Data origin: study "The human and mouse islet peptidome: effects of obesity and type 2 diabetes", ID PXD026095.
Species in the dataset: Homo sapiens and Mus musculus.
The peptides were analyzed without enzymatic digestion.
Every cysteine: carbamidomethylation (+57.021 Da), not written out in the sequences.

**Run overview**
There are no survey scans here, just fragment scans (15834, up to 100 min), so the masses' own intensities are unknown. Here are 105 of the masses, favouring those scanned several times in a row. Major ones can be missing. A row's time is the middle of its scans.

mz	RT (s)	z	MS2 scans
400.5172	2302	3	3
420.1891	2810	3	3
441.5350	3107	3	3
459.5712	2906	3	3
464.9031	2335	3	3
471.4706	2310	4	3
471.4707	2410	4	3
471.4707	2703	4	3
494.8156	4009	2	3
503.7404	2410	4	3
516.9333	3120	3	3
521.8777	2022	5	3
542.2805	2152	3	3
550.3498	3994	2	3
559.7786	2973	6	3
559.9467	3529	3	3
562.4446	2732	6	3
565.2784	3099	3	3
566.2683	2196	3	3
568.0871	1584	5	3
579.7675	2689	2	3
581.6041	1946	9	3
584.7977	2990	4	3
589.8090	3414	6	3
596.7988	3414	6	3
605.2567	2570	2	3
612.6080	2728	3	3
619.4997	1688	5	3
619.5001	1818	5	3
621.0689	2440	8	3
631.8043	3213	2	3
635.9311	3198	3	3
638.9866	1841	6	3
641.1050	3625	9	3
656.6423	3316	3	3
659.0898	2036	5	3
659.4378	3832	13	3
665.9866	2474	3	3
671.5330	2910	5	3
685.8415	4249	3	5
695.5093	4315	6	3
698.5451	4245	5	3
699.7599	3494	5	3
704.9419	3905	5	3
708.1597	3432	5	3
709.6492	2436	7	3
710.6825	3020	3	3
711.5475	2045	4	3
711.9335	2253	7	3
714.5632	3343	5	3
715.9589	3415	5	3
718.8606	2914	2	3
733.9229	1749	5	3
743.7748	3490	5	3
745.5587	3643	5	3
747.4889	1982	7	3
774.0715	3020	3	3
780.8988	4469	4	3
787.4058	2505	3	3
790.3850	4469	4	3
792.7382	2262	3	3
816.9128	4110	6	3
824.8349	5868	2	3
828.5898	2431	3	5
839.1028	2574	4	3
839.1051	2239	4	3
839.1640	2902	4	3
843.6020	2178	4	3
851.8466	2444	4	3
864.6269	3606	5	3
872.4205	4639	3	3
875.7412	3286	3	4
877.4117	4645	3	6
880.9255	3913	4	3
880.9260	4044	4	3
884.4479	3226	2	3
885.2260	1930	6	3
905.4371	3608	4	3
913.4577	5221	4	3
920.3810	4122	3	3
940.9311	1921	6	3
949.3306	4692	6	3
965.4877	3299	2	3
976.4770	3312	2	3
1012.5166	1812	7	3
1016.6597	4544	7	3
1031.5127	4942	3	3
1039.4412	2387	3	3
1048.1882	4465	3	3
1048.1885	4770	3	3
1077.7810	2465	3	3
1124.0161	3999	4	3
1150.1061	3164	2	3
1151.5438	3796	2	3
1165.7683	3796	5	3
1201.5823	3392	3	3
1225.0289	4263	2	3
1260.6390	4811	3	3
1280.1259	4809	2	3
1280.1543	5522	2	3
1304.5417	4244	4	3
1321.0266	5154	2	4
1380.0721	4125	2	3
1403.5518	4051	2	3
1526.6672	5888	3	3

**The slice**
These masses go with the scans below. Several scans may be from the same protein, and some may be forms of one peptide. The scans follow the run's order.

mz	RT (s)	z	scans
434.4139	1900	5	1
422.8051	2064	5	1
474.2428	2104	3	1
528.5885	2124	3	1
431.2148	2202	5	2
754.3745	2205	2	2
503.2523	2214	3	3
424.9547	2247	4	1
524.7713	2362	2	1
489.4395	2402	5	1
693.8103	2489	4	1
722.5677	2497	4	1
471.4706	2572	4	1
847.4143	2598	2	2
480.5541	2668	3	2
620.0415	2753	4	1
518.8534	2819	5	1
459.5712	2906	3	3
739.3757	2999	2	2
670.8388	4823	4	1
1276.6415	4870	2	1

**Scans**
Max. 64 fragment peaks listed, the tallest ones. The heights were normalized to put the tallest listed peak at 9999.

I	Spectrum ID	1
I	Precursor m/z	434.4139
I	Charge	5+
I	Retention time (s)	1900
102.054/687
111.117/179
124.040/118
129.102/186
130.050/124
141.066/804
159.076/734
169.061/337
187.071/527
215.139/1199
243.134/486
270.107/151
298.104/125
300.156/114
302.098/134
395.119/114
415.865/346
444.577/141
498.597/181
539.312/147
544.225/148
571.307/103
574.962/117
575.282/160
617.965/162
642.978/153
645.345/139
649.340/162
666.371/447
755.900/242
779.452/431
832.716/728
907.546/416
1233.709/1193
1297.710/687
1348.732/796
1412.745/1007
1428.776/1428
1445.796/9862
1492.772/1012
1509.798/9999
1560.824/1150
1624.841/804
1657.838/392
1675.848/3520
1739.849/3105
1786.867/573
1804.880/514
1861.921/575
Interpretation: LEGEDDPDRSM[Oxidation]KLSFRTR
Assignment confidence: near certain, 99%
Protein: Chromogranin-A (Chga, P26339, Mus musculus)
Peak identities:
666.371 y5
779.452 y6
907.546 y7
571.307 y9++
1297.710 y10
1412.745 y11
1509.798 y12
1739.849 y14
243.134 b2
300.156 b3
544.225 b5
649.340 y5-NH3
539.312 y9-CH4SO++
1445.796 y12-CH4SO
1492.772 y12-NH3
1560.824 y13-CH4SO
1675.848 y14-CH4SO
1861.921 y16-CH4SO
215.139 a2
159.076 internal-EG-CO
169.061 internal-EG-H2O
187.071 internal-EG
302.098 internal-GED
102.054 imm E

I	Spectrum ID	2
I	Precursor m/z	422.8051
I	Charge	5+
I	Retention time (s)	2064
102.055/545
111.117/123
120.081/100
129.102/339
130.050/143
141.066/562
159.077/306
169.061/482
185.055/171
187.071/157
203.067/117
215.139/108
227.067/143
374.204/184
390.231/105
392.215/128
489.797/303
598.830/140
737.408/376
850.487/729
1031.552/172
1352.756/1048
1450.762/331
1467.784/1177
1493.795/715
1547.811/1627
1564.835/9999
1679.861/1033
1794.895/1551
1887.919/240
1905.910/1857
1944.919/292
Interpretation: EGEDDPDRSMKLSFRTRA
Assignment confidence: near certain, 99%
Protein: Chromogranin-A (Chga, P26339, Mus musculus)
Peak identities:
737.408 y6
850.487 y7
489.797 y8++
598.830 y10++
1352.756 y11
1467.784 y12
1564.835 y13
1679.861 y14
1794.895 y15
187.071 b2
1450.762 y12-NH3
1547.811 y13-NH3
1905.910 y16-H2O
169.061 b2-H2O
102.055 a1
159.077 a2
120.081 imm F

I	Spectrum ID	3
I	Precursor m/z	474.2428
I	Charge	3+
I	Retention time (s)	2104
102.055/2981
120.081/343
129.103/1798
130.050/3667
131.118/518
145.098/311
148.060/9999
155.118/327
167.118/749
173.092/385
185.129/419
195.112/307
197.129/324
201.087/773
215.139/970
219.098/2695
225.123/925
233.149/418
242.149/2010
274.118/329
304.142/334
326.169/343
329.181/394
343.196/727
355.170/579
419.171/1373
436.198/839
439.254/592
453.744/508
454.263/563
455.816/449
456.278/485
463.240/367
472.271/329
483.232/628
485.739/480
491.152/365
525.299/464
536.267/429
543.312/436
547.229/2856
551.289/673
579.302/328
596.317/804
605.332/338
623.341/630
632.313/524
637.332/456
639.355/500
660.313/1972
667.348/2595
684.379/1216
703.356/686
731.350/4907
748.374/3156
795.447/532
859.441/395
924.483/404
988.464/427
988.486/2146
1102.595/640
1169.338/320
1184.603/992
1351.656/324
Interpretation: RM[Oxidation]DQLAKELTAE
Assignment confidence: near certain, 99%
Protein: Chromogranin-A (Chga, P26339, Mus musculus)
Peak identities:
148.060 y1
219.098 y2
304.142 b2
419.171 b3
547.229 b4
274.118 b4++
660.313 b5
731.350 b6
859.441 b7
988.486 b8
551.289 b9++
637.332 b11++
130.050 y1-H2O
201.087 y2-H2O
355.170 b3-CH4SO
483.232 b4-CH4SO
596.317 b5-CH4SO
667.348 b6-CH4SO
795.447 b7-CH4SO
924.483 b8-CH4SO
485.739 b8-H2O++
1184.603 b10-H2O
703.356 a6
145.098 internal-TA-CO
173.092 internal-TA
185.129 internal-LA
197.129 internal-LT-H2O
215.139 internal-LT
242.149 internal-QL
329.181 internal-AKE
102.055 imm E

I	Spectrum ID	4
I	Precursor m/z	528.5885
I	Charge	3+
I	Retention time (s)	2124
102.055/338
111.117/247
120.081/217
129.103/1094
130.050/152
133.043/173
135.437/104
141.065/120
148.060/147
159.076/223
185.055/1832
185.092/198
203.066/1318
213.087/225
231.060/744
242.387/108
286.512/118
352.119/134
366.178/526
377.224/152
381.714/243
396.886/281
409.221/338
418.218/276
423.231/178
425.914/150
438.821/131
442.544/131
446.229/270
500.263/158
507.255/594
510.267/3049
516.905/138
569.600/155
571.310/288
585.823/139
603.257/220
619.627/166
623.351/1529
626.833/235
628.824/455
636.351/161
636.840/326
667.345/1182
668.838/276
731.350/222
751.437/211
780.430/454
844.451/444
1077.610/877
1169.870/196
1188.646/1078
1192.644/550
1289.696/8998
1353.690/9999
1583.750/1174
Interpretation: DDPDRSM[Oxidation]KLSFRT
Assignment confidence: near certain, 99%
Protein: Chromogranin-A (Chga, P26339, Mus musculus)
Peak identities:
423.231 y3
510.267 y4
623.351 y5
751.437 y6
571.310 y9++
628.824 y10++
1353.690 y11
231.060 b2
102.055 y1-H2O
1077.610 y9-CH4SO
1192.644 y10-CH4SO
1289.696 y11-CH4SO
668.838 y11-NH3++
203.066 a2
507.255 p-CH4SO+++
1583.750 p
185.092 internal-DP-CO
213.087 internal-DP
603.257 internal-PDRSM[Oxidation]
731.350 internal-PDRSM[Oxidation]K
120.081 imm F

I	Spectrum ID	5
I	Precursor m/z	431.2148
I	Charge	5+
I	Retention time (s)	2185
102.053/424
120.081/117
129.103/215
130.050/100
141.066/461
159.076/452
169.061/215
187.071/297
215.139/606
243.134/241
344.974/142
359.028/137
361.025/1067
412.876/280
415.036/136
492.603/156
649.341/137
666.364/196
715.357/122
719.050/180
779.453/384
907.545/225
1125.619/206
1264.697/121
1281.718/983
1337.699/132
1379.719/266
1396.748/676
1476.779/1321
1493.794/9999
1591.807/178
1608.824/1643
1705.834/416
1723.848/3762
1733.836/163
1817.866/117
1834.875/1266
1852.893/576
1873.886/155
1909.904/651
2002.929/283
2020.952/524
Against scan 1, the neutral mass is about 16.00 Da lighter. The peaks in common include scan 1's b2, y5, y6 and y7. Shifted by that mass: scan 1's y10 to 1281.718, y11 to 1396.748, y12 to 1493.794, y14 to 1723.848.
Interpretation: LEGEDDPDRSMKLSFRTR
Assignment confidence: near certain, 99%
Protein: Chromogranin-A (Chga, P26339, Mus musculus)
Peak identities:
666.364 y5
779.453 y6
907.545 y7
1125.619 y9
1281.718 y10
1396.748 y11
1493.794 y12
1608.824 y13
1723.848 y14
1852.893 y15
1909.904 y16
243.134 b2
649.341 y5-NH3
1264.697 y10-NH3
1379.719 y11-NH3
1476.779 y12-NH3
1591.807 y13-NH3
1705.834 y14-H2O
1834.875 y15-H2O
2020.952 y17-H2O
215.139 a2
159.076 internal-EG-CO
169.061 internal-EG-H2O
187.071 internal-EG
715.357 internal-PDRSMK
102.053 imm E
120.081 imm F

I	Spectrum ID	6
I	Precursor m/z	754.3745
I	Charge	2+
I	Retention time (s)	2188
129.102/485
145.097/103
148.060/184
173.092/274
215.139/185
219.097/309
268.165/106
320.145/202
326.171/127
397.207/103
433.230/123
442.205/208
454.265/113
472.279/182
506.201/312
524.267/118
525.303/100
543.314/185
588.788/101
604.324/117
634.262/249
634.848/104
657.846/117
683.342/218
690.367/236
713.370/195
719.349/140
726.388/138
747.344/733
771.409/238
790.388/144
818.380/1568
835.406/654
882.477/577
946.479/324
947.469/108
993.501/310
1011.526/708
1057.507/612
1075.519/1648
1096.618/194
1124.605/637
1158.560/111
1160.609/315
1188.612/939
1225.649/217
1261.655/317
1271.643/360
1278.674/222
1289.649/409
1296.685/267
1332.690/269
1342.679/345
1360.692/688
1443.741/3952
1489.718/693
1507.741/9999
Relative to scan 3, this peptide measures about 87.03 Da heavier. Recurring here: scan 3's y1 and y2. Moved by the same mass: that scan's b3 to 506.201 (b4 here), b4 to 634.262 (b5 here), b5 to 747.344 (b6 here), b6 to 818.380 (b7 here), b7 to 946.479 (b8 here).
Interpretation: SRM[Oxidation]DQLAKELTAE
Assignment confidence: near certain, 99%
Protein: Chromogranin-A (Chga, P26339, Mus musculus)
Peak identities:
148.060 y1
219.097 y2
320.145 y3
433.230 y4
690.367 y6
506.201 b4
634.262 b5
747.344 b6
818.380 b7
946.479 b8
1075.519 b9
1188.612 b10
1289.649 b11
1360.692 b12
442.205 b4-CH4SO
683.342 b6-CH4SO
882.477 b8-CH4SO
1011.526 b9-CH4SO
1057.507 b9-H2O
1124.605 b10-CH4SO
1225.649 b11-CH4SO
1271.643 b11-H2O
1296.685 b12-CH4SO
1342.679 b12-H2O
719.349 a6
790.388 a7
1160.609 a10
1261.655 a11
1332.690 a12
1507.741 p
472.279 internal-KELT

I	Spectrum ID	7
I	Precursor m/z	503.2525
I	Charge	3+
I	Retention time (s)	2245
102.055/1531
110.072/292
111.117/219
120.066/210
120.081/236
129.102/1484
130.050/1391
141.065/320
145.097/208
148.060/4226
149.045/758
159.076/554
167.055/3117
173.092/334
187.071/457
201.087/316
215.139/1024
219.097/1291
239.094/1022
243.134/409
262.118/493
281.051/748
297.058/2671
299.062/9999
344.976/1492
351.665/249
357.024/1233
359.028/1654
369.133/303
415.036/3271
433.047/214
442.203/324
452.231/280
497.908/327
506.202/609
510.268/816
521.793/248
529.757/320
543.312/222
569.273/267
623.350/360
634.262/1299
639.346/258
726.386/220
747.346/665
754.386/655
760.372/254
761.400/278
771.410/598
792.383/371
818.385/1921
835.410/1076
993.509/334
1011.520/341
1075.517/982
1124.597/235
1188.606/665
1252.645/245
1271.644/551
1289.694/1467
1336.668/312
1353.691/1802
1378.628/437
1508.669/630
The same neutral mass as scan 6, at another charge. Recurring here: that scan's b4, b5, b6, b7, b9, b10, y1 and y2.
Interpretation: SRM[Oxidation]DQLAKELTAE
Assignment confidence: near certain, 99%
Protein: Chromogranin-A (Chga, P26339, Mus musculus)
Peak identities:
148.060 y1
219.097 y2
761.400 y7
506.202 b4
634.262 b5
747.346 b6
818.385 b7
1075.517 b9
1188.606 b10
130.050 y1-H2O
201.087 y2-H2O
442.203 b4-CH4SO
754.386 b7-CH4SO
1011.520 b9-CH4SO
529.757 b9-NH3++
1271.644 b11-H2O
102.055 imm E

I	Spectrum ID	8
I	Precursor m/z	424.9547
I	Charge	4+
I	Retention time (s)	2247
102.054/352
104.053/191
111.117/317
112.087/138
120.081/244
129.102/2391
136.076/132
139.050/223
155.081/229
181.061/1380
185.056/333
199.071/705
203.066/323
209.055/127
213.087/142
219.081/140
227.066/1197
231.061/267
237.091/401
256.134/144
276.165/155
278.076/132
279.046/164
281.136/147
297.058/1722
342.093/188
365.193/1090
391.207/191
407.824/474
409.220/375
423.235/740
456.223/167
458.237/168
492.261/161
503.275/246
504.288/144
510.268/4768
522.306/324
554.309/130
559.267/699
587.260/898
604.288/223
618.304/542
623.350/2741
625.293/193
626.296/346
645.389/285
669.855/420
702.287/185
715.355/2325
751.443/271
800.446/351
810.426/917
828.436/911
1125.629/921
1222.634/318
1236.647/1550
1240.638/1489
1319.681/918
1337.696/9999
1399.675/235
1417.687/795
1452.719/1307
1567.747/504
Against scan 4, this peptide measures about 113.05 Da heavier. The peaks in common include that scan's y3, y4, y5 and y6.
Interpretation: EDDPDRSMKLSFRT
Assignment confidence: near certain, 99%
Protein: Chromogranin-A (Chga, P26339, Mus musculus)
Peak identities:
276.165 y2
423.235 y3
510.268 y4
623.350 y5
751.443 y6
1125.629 y9
1240.638 y10
1337.696 y11
1452.719 y12
1567.747 y13
492.261 y4-H2O
554.309 y9-H2O++
1222.634 y10-H2O
1319.681 y11-H2O
227.066 b2-H2O
342.093 b3-H2O
102.054 a1
203.066 internal-DD-CO
213.087 internal-DP
219.081 internal-SM
231.061 internal-DD
391.207 internal-SFR
503.275 internal-RSMK
504.288 internal-LSFR
587.260 internal-PDRSM
715.355 internal-PDRSMK
104.053 imm M
112.087 imm R-NH3
120.081 imm F

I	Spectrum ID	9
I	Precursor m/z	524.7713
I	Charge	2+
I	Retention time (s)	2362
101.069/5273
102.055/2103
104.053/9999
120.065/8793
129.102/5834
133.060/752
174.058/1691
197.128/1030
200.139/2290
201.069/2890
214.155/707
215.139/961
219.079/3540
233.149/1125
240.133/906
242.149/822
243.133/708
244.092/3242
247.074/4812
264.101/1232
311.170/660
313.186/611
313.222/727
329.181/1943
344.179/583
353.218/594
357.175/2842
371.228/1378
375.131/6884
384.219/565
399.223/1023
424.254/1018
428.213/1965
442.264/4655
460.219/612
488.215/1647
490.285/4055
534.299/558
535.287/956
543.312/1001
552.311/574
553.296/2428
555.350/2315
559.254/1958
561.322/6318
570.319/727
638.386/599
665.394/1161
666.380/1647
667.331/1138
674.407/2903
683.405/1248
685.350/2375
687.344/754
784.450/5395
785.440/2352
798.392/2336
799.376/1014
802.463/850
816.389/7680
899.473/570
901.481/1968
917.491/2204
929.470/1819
Interpretation: MDQLAKELT
Assignment confidence: near certain, 99%
Protein: Chromogranin-A (Chga, P26339, Mus musculus)
Peak identities:
120.065 y1
233.149 y2
490.285 y4
561.322 y5
674.407 y6
802.463 y7
917.491 y8
247.074 b2
375.131 b3
488.215 b4
559.254 b5
687.344 b6
344.179 b6++
816.389 b7
929.470 b8
102.055 y1-H2O
215.139 y2-H2O
543.312 y5-H2O
784.450 y7-H2O
785.440 y7-NH3
899.473 y8-H2O
219.079 a2
460.219 a4
901.481 a8
200.139 internal-AK
214.155 internal-QL-CO
242.149 internal-QL
243.133 internal-EL
244.092 internal-DQ
311.170 internal-AKE-H2O
313.186 internal-QLA
313.222 internal-LAK
329.181 internal-AKE
353.218 internal-KEL-H2O
357.175 internal-DQL
371.228 internal-KEL
428.213 internal-DQLA
442.264 internal-LAKE
104.053 imm M

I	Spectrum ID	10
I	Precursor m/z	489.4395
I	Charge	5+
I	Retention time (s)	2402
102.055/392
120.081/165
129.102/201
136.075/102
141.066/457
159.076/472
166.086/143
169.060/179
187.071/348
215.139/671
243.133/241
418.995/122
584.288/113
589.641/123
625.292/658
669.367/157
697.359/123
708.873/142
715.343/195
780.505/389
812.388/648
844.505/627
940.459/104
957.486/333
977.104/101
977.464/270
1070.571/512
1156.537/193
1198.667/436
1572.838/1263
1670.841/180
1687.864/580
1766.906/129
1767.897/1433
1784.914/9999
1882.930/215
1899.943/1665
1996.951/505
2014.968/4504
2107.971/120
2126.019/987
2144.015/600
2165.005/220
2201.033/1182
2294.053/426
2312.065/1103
Relative to scan 5, this peptide measures about 291.12 Da heavier. The peaks in common include scan 5's b2. Shifted by that mass: scan 5's y5 to 957.486 (y8 here), y6 to 1070.571 (y9 here), y7 to 1198.667 (y10 here), y10 to 1572.838 (y13 here), y11 to 1687.864 (y14 here).
Interpretation: LEGEDDPDRSMKLSFRTRAYG
Assignment confidence: near certain, 99%
Protein: Chromogranin-A (Chga, P26339, Mus musculus)
Peak identities:
957.486 y8
1070.571 y9
1198.667 y10
708.873 y12++
1572.838 y13
1687.864 y14
1784.914 y15
1899.943 y16
2014.968 y17
2144.015 y18
715.343 y18+++
2201.033 y19
243.133 b2
940.459 y8-NH3
1670.841 y14-NH3
1766.906 y15-H2O
1767.897 y15-NH3
1882.930 y16-NH3
1996.951 y17-H2O
2126.019 y18-H2O
2312.065 y20-H2O
1156.537 y20-H2O++
215.139 a2
159.076 internal-EG-CO
169.060 internal-EG-H2O
187.071 internal-EG
102.055 imm E
120.081 imm F
136.075 imm Y

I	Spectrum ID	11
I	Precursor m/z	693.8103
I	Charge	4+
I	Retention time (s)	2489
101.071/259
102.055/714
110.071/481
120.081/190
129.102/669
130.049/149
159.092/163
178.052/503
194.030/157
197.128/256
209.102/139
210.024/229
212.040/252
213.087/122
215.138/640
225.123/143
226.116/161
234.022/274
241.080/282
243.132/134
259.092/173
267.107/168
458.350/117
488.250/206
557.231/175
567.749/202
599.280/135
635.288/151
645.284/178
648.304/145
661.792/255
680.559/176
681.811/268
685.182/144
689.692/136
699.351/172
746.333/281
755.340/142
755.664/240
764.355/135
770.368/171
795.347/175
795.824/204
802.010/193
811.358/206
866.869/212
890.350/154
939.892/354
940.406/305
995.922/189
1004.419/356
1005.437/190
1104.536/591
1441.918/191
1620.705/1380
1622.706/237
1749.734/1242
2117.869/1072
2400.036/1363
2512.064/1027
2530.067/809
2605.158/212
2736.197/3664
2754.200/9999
Interpretation: ELEHKQEEEEEEEERLSREWE
Assignment confidence: near certain, 99%
Protein: Chromogranin-A (Chga, P26339, Mus musculus)
Peak identities:
488.250 y7++
1104.536 y8
681.811 y10++
746.333 y11++
1620.705 y12
1749.734 y13
939.892 y14++
1004.419 y15++
755.340 y17+++
2530.067 y19
243.132 b2
130.049 y1-H2O
866.869 y13-NH3++
2117.869 y16-H2O
2512.064 y19-H2O
225.123 b2-H2O
567.749 b9-H2O++
890.350 b14-H2O++
102.055 a1
215.138 a2
101.071 imm Q
110.071 imm H
159.092 imm W

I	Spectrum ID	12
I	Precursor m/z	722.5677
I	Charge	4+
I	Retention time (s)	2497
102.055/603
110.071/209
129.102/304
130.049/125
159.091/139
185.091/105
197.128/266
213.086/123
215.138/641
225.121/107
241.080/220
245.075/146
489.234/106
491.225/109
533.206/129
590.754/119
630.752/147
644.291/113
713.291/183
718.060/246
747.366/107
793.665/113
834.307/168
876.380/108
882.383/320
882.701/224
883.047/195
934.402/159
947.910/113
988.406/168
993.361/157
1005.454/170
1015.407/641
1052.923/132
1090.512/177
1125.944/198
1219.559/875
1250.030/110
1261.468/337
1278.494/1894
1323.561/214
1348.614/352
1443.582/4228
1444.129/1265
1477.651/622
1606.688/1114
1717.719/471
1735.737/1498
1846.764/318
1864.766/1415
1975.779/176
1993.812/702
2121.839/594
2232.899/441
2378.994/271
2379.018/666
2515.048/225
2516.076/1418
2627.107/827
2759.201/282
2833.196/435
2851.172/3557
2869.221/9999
Against scan 11, this peptide measures about 115.03 Da heavier. Shifted by that mass, divided by the ion's charge: that scan's y8 to 1219.559 (y9 here), y12 to 1735.737 (y13 here), y13 to 1864.766 (y14 here), y17+++ to 793.665 (y18+++ here).
Interpretation: ELEHKQEEEEEEEERLSREWED
Assignment confidence: near certain, 99%
Protein: Chromogranin-A (Chga, P26339, Mus musculus)
Peak identities:
1090.512 y8
1219.559 y9
1348.614 y10
1477.651 y11
1606.688 y12
1735.737 y13
1864.766 y14
1993.812 y15
2379.018 y18
793.665 y18+++
2516.076 y19
882.383 y20+++
245.075 y2-H2O
1717.719 y13-H2O
1846.764 y14-H2O
1975.779 y15-H2O
988.406 y15-H2O++
1052.923 y16-H2O++
2232.899 y17-H2O
1250.030 y19-NH3++
2627.107 y20-H2O
225.121 b2-H2O
491.225 b4-H2O
747.366 b6-H2O
1005.454 b8-H2O
102.055 a1
215.138 a2
718.060 p-H2O++++
1444.129 p++
110.071 imm H
159.091 imm W

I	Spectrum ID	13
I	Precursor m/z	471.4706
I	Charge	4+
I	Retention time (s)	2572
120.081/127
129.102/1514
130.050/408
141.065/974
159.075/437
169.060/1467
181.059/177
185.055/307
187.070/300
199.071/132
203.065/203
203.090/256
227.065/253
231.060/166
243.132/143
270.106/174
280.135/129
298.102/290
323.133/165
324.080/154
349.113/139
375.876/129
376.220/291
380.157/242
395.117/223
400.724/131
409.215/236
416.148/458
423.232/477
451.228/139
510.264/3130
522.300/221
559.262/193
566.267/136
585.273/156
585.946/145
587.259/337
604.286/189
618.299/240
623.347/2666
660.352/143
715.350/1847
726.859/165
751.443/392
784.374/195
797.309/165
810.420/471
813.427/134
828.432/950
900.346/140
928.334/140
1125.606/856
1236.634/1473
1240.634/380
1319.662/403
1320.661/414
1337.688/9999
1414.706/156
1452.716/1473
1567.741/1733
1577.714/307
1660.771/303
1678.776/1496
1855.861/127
Relative to scan 8, this peptide measures about 186.06 Da heavier. Recurring here: scan 8's y4, y5, y6, y9, y10, y11, y12 and y13.
Interpretation: EGEDDPDRSMKLSFRT
Assignment confidence: near certain, 99%
Protein: Chromogranin-A (Chga, P26339, Mus musculus)
Peak identities:
423.232 y3
510.264 y4
623.347 y5
751.443 y6
376.220 y6++
1125.606 y9
375.876 y9+++
1240.634 y10
1337.688 y11
1452.716 y12
726.859 y12++
1567.741 y13
784.374 y13++
566.267 y14+++
585.273 y15+++
187.070 b2
1320.661 y11-NH3
1678.776 y14-H2O
169.060 b2-H2O
298.102 b3-H2O
159.075 a2
203.065 internal-DD-CO
231.060 internal-DD
587.259 internal-PDRSM
715.350 internal-PDRSMK
120.081 imm F

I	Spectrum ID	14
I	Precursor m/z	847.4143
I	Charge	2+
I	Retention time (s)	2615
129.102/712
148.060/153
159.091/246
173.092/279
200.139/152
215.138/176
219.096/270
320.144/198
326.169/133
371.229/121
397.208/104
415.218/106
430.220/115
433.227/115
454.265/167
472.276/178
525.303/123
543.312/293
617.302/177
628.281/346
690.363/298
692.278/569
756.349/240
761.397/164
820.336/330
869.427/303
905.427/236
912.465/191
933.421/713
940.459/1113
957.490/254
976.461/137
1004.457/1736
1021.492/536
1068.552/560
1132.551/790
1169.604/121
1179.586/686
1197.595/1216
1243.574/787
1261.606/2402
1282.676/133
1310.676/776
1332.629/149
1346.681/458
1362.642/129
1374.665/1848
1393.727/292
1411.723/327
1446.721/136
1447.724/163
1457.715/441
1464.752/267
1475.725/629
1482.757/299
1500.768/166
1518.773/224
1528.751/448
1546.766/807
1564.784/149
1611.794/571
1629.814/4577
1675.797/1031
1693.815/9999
Against scan 7, the neutral mass is about 186.08 Da heavier. Recurring here: scan 7's y1, y2 and y7. Shifted by that mass: scan 7's b4 to 692.278 (b5 here), b5 to 820.336 (b6 here), b6 to 933.421 (b7 here), b7 to 1004.457 (b8 here), b10 to 1374.665 (b11 here).
Interpretation: WSRM[Oxidation]DQLAKELTAE
Assignment confidence: near certain, 98%
Protein: Chromogranin-A (Chga, P26339, Mus musculus)
Peak identities:
148.060 y1
219.096 y2
320.144 y3
433.227 y4
690.363 y6
761.397 y7
430.220 b3
692.278 b5
820.336 b6
933.421 b7
1004.457 b8
1132.551 b9
1374.665 b11
1475.725 b12
1546.766 b13
415.218 y4-H2O
628.281 b5-CH4SO
869.427 b7-CH4SO
940.459 b8-CH4SO
1068.552 b9-CH4SO
1197.595 b10-CH4SO
1243.574 b10-H2O
1310.676 b11-CH4SO
1411.723 b12-CH4SO
1457.715 b12-H2O
1482.757 b13-CH4SO
1528.751 b13-H2O
905.427 a7
976.461 a8
1346.681 a11
1447.724 a12
1518.773 a13
1693.815 p
371.229 internal-KEL
472.276 internal-KELT
159.091 imm W

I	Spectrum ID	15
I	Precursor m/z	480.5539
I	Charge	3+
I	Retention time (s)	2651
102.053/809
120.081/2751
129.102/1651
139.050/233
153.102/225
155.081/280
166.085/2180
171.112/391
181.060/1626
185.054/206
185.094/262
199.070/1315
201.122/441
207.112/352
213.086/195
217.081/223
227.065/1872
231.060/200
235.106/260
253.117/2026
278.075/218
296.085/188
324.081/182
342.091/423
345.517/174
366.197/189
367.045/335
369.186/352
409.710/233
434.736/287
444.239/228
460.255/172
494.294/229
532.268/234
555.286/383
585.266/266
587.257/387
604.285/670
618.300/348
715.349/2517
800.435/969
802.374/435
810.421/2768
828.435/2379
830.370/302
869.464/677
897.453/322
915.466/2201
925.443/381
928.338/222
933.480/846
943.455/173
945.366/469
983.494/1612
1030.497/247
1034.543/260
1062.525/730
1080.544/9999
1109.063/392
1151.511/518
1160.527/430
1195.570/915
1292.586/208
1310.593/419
Compared with scan 8, the neutral mass is about 257.15 Da lighter. Moved by the same mass: that scan's y3 to 166.085 (y1 here), y4 to 253.117 (y2 here), y5 to 366.197 (y3 here), y6 to 494.294 (y4 here), y10 to 983.494 (y8 here).
Interpretation: EDDPDRSMKLSF
Assignment confidence: near certain, 99%
Protein: Chromogranin-A (Chga, P26339, Mus musculus)
Peak identities:
166.085 y1
253.117 y2
366.197 y3
494.294 y4
434.736 y7++
983.494 y8
1080.544 y9
1195.570 y10
1310.593 y11
235.106 y2-H2O
1062.525 y9-H2O
532.268 y9-NH3++
1292.586 y11-H2O
227.065 b2-H2O
342.091 b3-H2O
928.338 b8-H2O
585.266 b10-H2O++
102.053 a1
217.081 a2
201.122 internal-LS
213.086 internal-DP
231.060 internal-DD
369.186 internal-PDR
460.255 internal-SMKL
587.257 internal-PDRSM
715.349 internal-PDRSMK
120.081 imm F

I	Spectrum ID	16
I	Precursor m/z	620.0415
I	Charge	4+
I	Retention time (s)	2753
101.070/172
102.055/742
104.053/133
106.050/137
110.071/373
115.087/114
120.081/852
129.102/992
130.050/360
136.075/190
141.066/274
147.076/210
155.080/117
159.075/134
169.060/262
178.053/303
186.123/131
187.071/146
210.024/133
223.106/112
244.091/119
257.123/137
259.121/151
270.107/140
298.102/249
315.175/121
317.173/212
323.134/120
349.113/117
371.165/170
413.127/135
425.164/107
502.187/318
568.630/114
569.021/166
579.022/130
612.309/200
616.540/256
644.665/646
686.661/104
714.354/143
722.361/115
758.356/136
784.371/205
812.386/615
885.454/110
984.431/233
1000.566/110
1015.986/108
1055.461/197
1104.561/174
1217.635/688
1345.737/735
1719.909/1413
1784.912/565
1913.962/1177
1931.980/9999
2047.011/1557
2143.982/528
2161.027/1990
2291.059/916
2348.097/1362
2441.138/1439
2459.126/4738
Compared with scan 2, this peptide measures about 367.15 Da heavier. Recurring here: that scan's b2. Shifted by that mass: that scan's y6 to 1104.561 (y9 here), y7 to 1217.635 (y10 here), y11 to 1719.909 (y14 here), y13 to 1931.980 (y16 here), y14 to 2047.011 (y17 here).
Interpretation: EGEDDPDRSMKLSFRTRAYGF
Assignment confidence: near certain, 99%
Protein: Chromogranin-A (Chga, P26339, Mus musculus)
Peak identities:
223.106 y2
714.354 y6
1104.561 y9
1217.635 y10
1345.737 y11
1719.909 y14
612.309 y15+++
1931.980 y16
644.665 y16+++
2047.011 y17
2291.059 y19
2348.097 y20
187.071 b2
1913.962 y16-H2O
169.060 b2-H2O
298.102 b3-H2O
413.127 b4-H2O
102.055 a1
159.075 a2
104.053 imm M
120.081 imm F
136.075 imm Y

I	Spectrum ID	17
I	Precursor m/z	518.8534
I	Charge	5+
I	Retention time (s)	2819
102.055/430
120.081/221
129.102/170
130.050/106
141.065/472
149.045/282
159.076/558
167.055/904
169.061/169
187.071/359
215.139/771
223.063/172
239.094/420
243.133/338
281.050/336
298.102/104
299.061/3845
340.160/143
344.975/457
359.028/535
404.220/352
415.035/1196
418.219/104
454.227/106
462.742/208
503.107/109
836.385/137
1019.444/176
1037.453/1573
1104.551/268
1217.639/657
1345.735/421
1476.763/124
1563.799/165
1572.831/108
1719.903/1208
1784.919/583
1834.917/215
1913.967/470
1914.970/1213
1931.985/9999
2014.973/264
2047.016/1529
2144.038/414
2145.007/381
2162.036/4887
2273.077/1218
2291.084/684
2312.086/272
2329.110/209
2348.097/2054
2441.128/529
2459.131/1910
Against scan 16, the neutral mass is about 113.09 Da heavier. Recurring here: scan 16's y9, y10, y11, y14, y16, y17, y19 and y20.
Interpretation: LEGEDDPDRSMKLSFRTRAYGF
Assignment confidence: near certain, 99%
Protein: Chromogranin-A (Chga, P26339, Mus musculus)
Peak identities:
1104.551 y9
1217.639 y10
1345.735 y11
1476.763 y12
1563.799 y13
1719.903 y14
1834.917 y15
1931.985 y16
2047.016 y17
2162.036 y18
2291.084 y19
2348.097 y20
243.133 b2
1913.967 y16-H2O
1914.970 y16-NH3
2144.038 y18-H2O
2145.007 y18-NH3
2273.077 y19-H2O
2459.131 y21-H2O
215.139 a2
159.076 internal-EG-CO
169.061 internal-EG-H2O
187.071 internal-EG
102.055 imm E
120.081 imm F

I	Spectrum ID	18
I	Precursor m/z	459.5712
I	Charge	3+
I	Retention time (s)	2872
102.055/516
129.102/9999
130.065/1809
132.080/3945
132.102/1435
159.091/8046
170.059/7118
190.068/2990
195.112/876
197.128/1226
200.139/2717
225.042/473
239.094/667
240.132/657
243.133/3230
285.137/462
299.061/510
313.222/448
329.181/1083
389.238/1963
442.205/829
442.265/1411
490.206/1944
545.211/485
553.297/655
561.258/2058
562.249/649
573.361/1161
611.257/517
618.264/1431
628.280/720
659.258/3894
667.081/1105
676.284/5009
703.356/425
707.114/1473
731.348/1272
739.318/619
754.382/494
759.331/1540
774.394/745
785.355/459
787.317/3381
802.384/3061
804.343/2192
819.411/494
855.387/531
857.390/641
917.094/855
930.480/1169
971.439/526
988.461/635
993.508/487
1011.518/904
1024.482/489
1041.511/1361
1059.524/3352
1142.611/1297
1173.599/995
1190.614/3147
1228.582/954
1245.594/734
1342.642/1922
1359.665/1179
Interpretation: WSRMDQLAKEL
Assignment confidence: very likely, 95%
Protein: Chromogranin-A (Chga, P26339, Mus musculus)
Peak identities:
132.102 y1
389.238 y3
573.361 y5
1190.614 y10
561.258 b4
676.284 b5
804.343 b6
988.461 b8
1245.594 b10
243.133 y2-H2O
442.265 y4-H2O
1173.599 y10-NH3
659.258 b5-NH3
787.317 b6-NH3
971.439 b8-NH3
1228.582 b10-NH3
313.222 internal-LAK
329.181 internal-AKE
490.206 internal-SRMD
102.055 imm E
159.091 imm W

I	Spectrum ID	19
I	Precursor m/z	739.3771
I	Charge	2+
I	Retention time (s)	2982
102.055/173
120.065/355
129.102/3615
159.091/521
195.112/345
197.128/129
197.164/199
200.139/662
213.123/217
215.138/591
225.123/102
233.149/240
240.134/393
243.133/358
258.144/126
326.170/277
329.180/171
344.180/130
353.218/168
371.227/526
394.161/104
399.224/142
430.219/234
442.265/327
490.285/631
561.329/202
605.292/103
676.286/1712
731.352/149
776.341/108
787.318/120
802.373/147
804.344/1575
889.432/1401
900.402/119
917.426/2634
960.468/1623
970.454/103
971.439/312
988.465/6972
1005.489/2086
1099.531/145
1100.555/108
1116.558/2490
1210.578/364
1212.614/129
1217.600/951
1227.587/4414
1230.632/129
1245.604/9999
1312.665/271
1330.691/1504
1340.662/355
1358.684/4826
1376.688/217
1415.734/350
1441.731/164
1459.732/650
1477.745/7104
Against scan 18, this peptide measures about 101.05 Da heavier. Shared peaks include scan 18's b5, b6, b8 and b10. Shifted by that mass: scan 18's y1 to 233.149 (y2 here), y3 to 490.285 (y4 here).
Interpretation: WSRMDQLAKELT
Assignment confidence: near certain, 99%
Protein: Chromogranin-A (Chga, P26339, Mus musculus)
Peak identities:
120.065 y1
233.149 y2
490.285 y4
430.219 b3
676.286 b5
804.344 b6
917.426 b7
988.465 b8
1116.558 b9
1245.604 b10
1358.684 b11
102.055 y1-H2O
215.138 y2-H2O
344.180 y3-H2O
787.318 b6-NH3
394.161 b6-NH3++
900.402 b7-NH3
970.454 b8-H2O
971.439 b8-NH3
1099.531 b9-NH3
1227.587 b10-H2O
889.432 a7
960.468 a8
1217.600 a10
1330.691 a11
1477.745 p
200.139 internal-AK
225.123 internal-EL-H2O
240.134 internal-KE-H2O
243.133 internal-EL
258.144 internal-KE
329.180 internal-AKE
353.218 internal-KEL-H2O
371.227 internal-KEL
442.265 internal-LAKE
159.091 imm W

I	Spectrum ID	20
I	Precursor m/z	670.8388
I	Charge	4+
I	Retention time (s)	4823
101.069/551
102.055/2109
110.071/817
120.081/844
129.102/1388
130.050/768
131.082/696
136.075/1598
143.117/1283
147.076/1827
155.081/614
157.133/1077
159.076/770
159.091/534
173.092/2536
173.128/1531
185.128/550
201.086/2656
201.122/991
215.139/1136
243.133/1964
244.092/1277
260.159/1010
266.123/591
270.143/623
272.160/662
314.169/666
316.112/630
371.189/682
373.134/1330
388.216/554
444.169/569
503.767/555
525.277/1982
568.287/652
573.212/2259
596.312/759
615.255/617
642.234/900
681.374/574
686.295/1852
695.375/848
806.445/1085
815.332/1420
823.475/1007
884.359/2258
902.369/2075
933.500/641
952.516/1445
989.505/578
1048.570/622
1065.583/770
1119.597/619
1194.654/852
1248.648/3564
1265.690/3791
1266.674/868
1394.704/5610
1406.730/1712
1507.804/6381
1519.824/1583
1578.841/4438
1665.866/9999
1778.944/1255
Interpretation: AEDQELESLSAIEAELEKVAHQLQ
Assignment confidence: near certain, 99%
Protein: Chromogranin-A (Chga, P26339, Mus musculus)
Peak identities:
147.076 y1
260.159 y2
388.216 y3
525.277 y4
596.312 y5
695.375 y6
823.475 y7
952.516 y8
1194.654 y10
1265.690 y11
1394.704 y12
1507.804 y13
1578.841 y14
1665.866 y15
1778.944 y16
933.500 y17++
201.086 b2
316.112 b3
444.169 b4
573.212 b5
686.295 b6
815.332 b7
902.369 b8
130.050 y1-NH3
243.133 y2-NH3
371.189 y3-NH3
806.445 y7-NH3
1048.570 y9-NH3
1248.648 y11-NH3
989.505 y18-NH3++
884.359 b8-H2O
173.092 a2
131.082 internal-SA-CO
157.133 internal-AI-CO
159.076 internal-SA
173.128 internal-SL-CO
185.128 internal-AI
201.122 internal-SL
244.092 internal-DQ
266.123 internal-HQ
272.160 internal-LSA
314.169 internal-AIE
373.134 internal-EDQ
101.069 imm Q
102.055 imm E
110.071 imm H

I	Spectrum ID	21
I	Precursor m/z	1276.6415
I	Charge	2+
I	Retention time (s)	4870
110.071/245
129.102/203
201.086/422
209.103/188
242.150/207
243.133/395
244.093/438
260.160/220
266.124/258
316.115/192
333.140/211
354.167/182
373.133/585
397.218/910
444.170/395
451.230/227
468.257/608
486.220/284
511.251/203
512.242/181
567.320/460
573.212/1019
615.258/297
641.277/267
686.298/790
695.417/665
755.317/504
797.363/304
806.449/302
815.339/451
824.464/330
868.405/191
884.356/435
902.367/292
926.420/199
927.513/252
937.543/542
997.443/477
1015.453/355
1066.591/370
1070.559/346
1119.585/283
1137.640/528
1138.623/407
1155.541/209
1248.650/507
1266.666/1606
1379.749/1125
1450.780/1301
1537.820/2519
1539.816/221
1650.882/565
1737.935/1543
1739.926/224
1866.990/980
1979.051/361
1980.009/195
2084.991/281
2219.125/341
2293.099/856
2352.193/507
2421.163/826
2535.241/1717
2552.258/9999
Compared with scan 20, the neutral mass is about 128.06 Da lighter. The peaks in common include scan 20's b2, b3, b4, b5, b6, b7 and b8. Moved by the same mass: that scan's y3 to 260.160 (y2 here), y4 to 397.218 (y3 here), y5 to 468.257 (y4 here), y6 to 567.320 (y5 here), y7 to 695.417 (y6 here).
Interpretation: AEDQELESLSAIEAELEKVAHQL
Assignment confidence: near certain, 99%
Protein: Chromogranin-A (Chga, P26339, Mus musculus)
Peak identities:
260.160 y2
397.218 y3
468.257 y4
567.320 y5
695.417 y6
824.464 y7
937.543 y8
1066.591 y9
1137.640 y10
1266.666 y11
1379.749 y12
1450.780 y13
1537.820 y14
1650.882 y15
1737.935 y16
1866.990 y17
2352.193 y21
201.086 b2
316.115 b3
444.170 b4
573.212 b5
686.298 b6
815.339 b7
902.367 b8
1015.453 b9
2084.991 b19
2293.099 b21
2421.163 b22
242.150 y2-H2O
243.133 y2-NH3
451.230 y4-NH3
806.449 y7-H2O
1248.650 y11-H2O
2219.125 y20-H2O
884.356 b8-H2O
997.443 b9-H2O
2552.258 p
209.103 internal-AH
244.093 internal-DQ
266.124 internal-HQ
373.133 internal-EDQ
486.220 internal-DQEL
110.071 imm H

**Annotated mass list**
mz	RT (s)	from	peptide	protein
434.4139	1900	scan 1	LEGEDDPDRSM[Oxidation]KLSFRTR	Chga
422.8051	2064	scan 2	EGEDDPDRSMKLSFRTRA	Chga
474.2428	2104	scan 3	RM[Oxidation]DQLAKELTAE	Chga
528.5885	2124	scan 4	DDPDRSM[Oxidation]KLSFRT	Chga
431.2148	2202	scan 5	LEGEDDPDRSMKLSFRTR	Chga
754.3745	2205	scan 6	SRM[Oxidation]DQLAKELTAE	Chga
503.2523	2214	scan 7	SRM[Oxidation]DQLAKELTAE	Chga
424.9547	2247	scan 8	EDDPDRSMKLSFRT	Chga
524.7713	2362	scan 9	MDQLAKELT	Chga
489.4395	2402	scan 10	LEGEDDPDRSMKLSFRTRAYG	Chga
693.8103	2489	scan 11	ELEHKQEEEEEEEERLSREWE	Chga
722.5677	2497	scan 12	ELEHKQEEEEEEEERLSREWED	Chga
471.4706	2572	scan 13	EGEDDPDRSMKLSFRT	Chga
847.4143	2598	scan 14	WSRM[Oxidation]DQLAKELTAE	Chga
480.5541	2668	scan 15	EDDPDRSMKLSF	Chga
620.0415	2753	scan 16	EGEDDPDRSMKLSFRTRAYGF	Chga
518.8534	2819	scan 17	LEGEDDPDRSMKLSFRTRAYGF	Chga
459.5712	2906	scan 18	WSRMDQLAKEL	Chga
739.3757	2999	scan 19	WSRMDQLAKELT	Chga
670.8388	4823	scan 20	AEDQELESLSAIEAELEKVAHQLQ	Chga
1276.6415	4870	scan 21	AEDQELESLSAIEAELEKVAHQL	Chga

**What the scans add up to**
- Scans 1, 2, 3, 4, 5, 6, 7, 8, 9, 10, 11, 12, 13, 14, 15, 16, 17, 18, 19, 20 and 21: 19 peptides of Chromogranin-A (Chga, P26339, Mus musculus). These scans cover residues 334-355, 358-371, 374-395 and 435-458 of its 463 residues.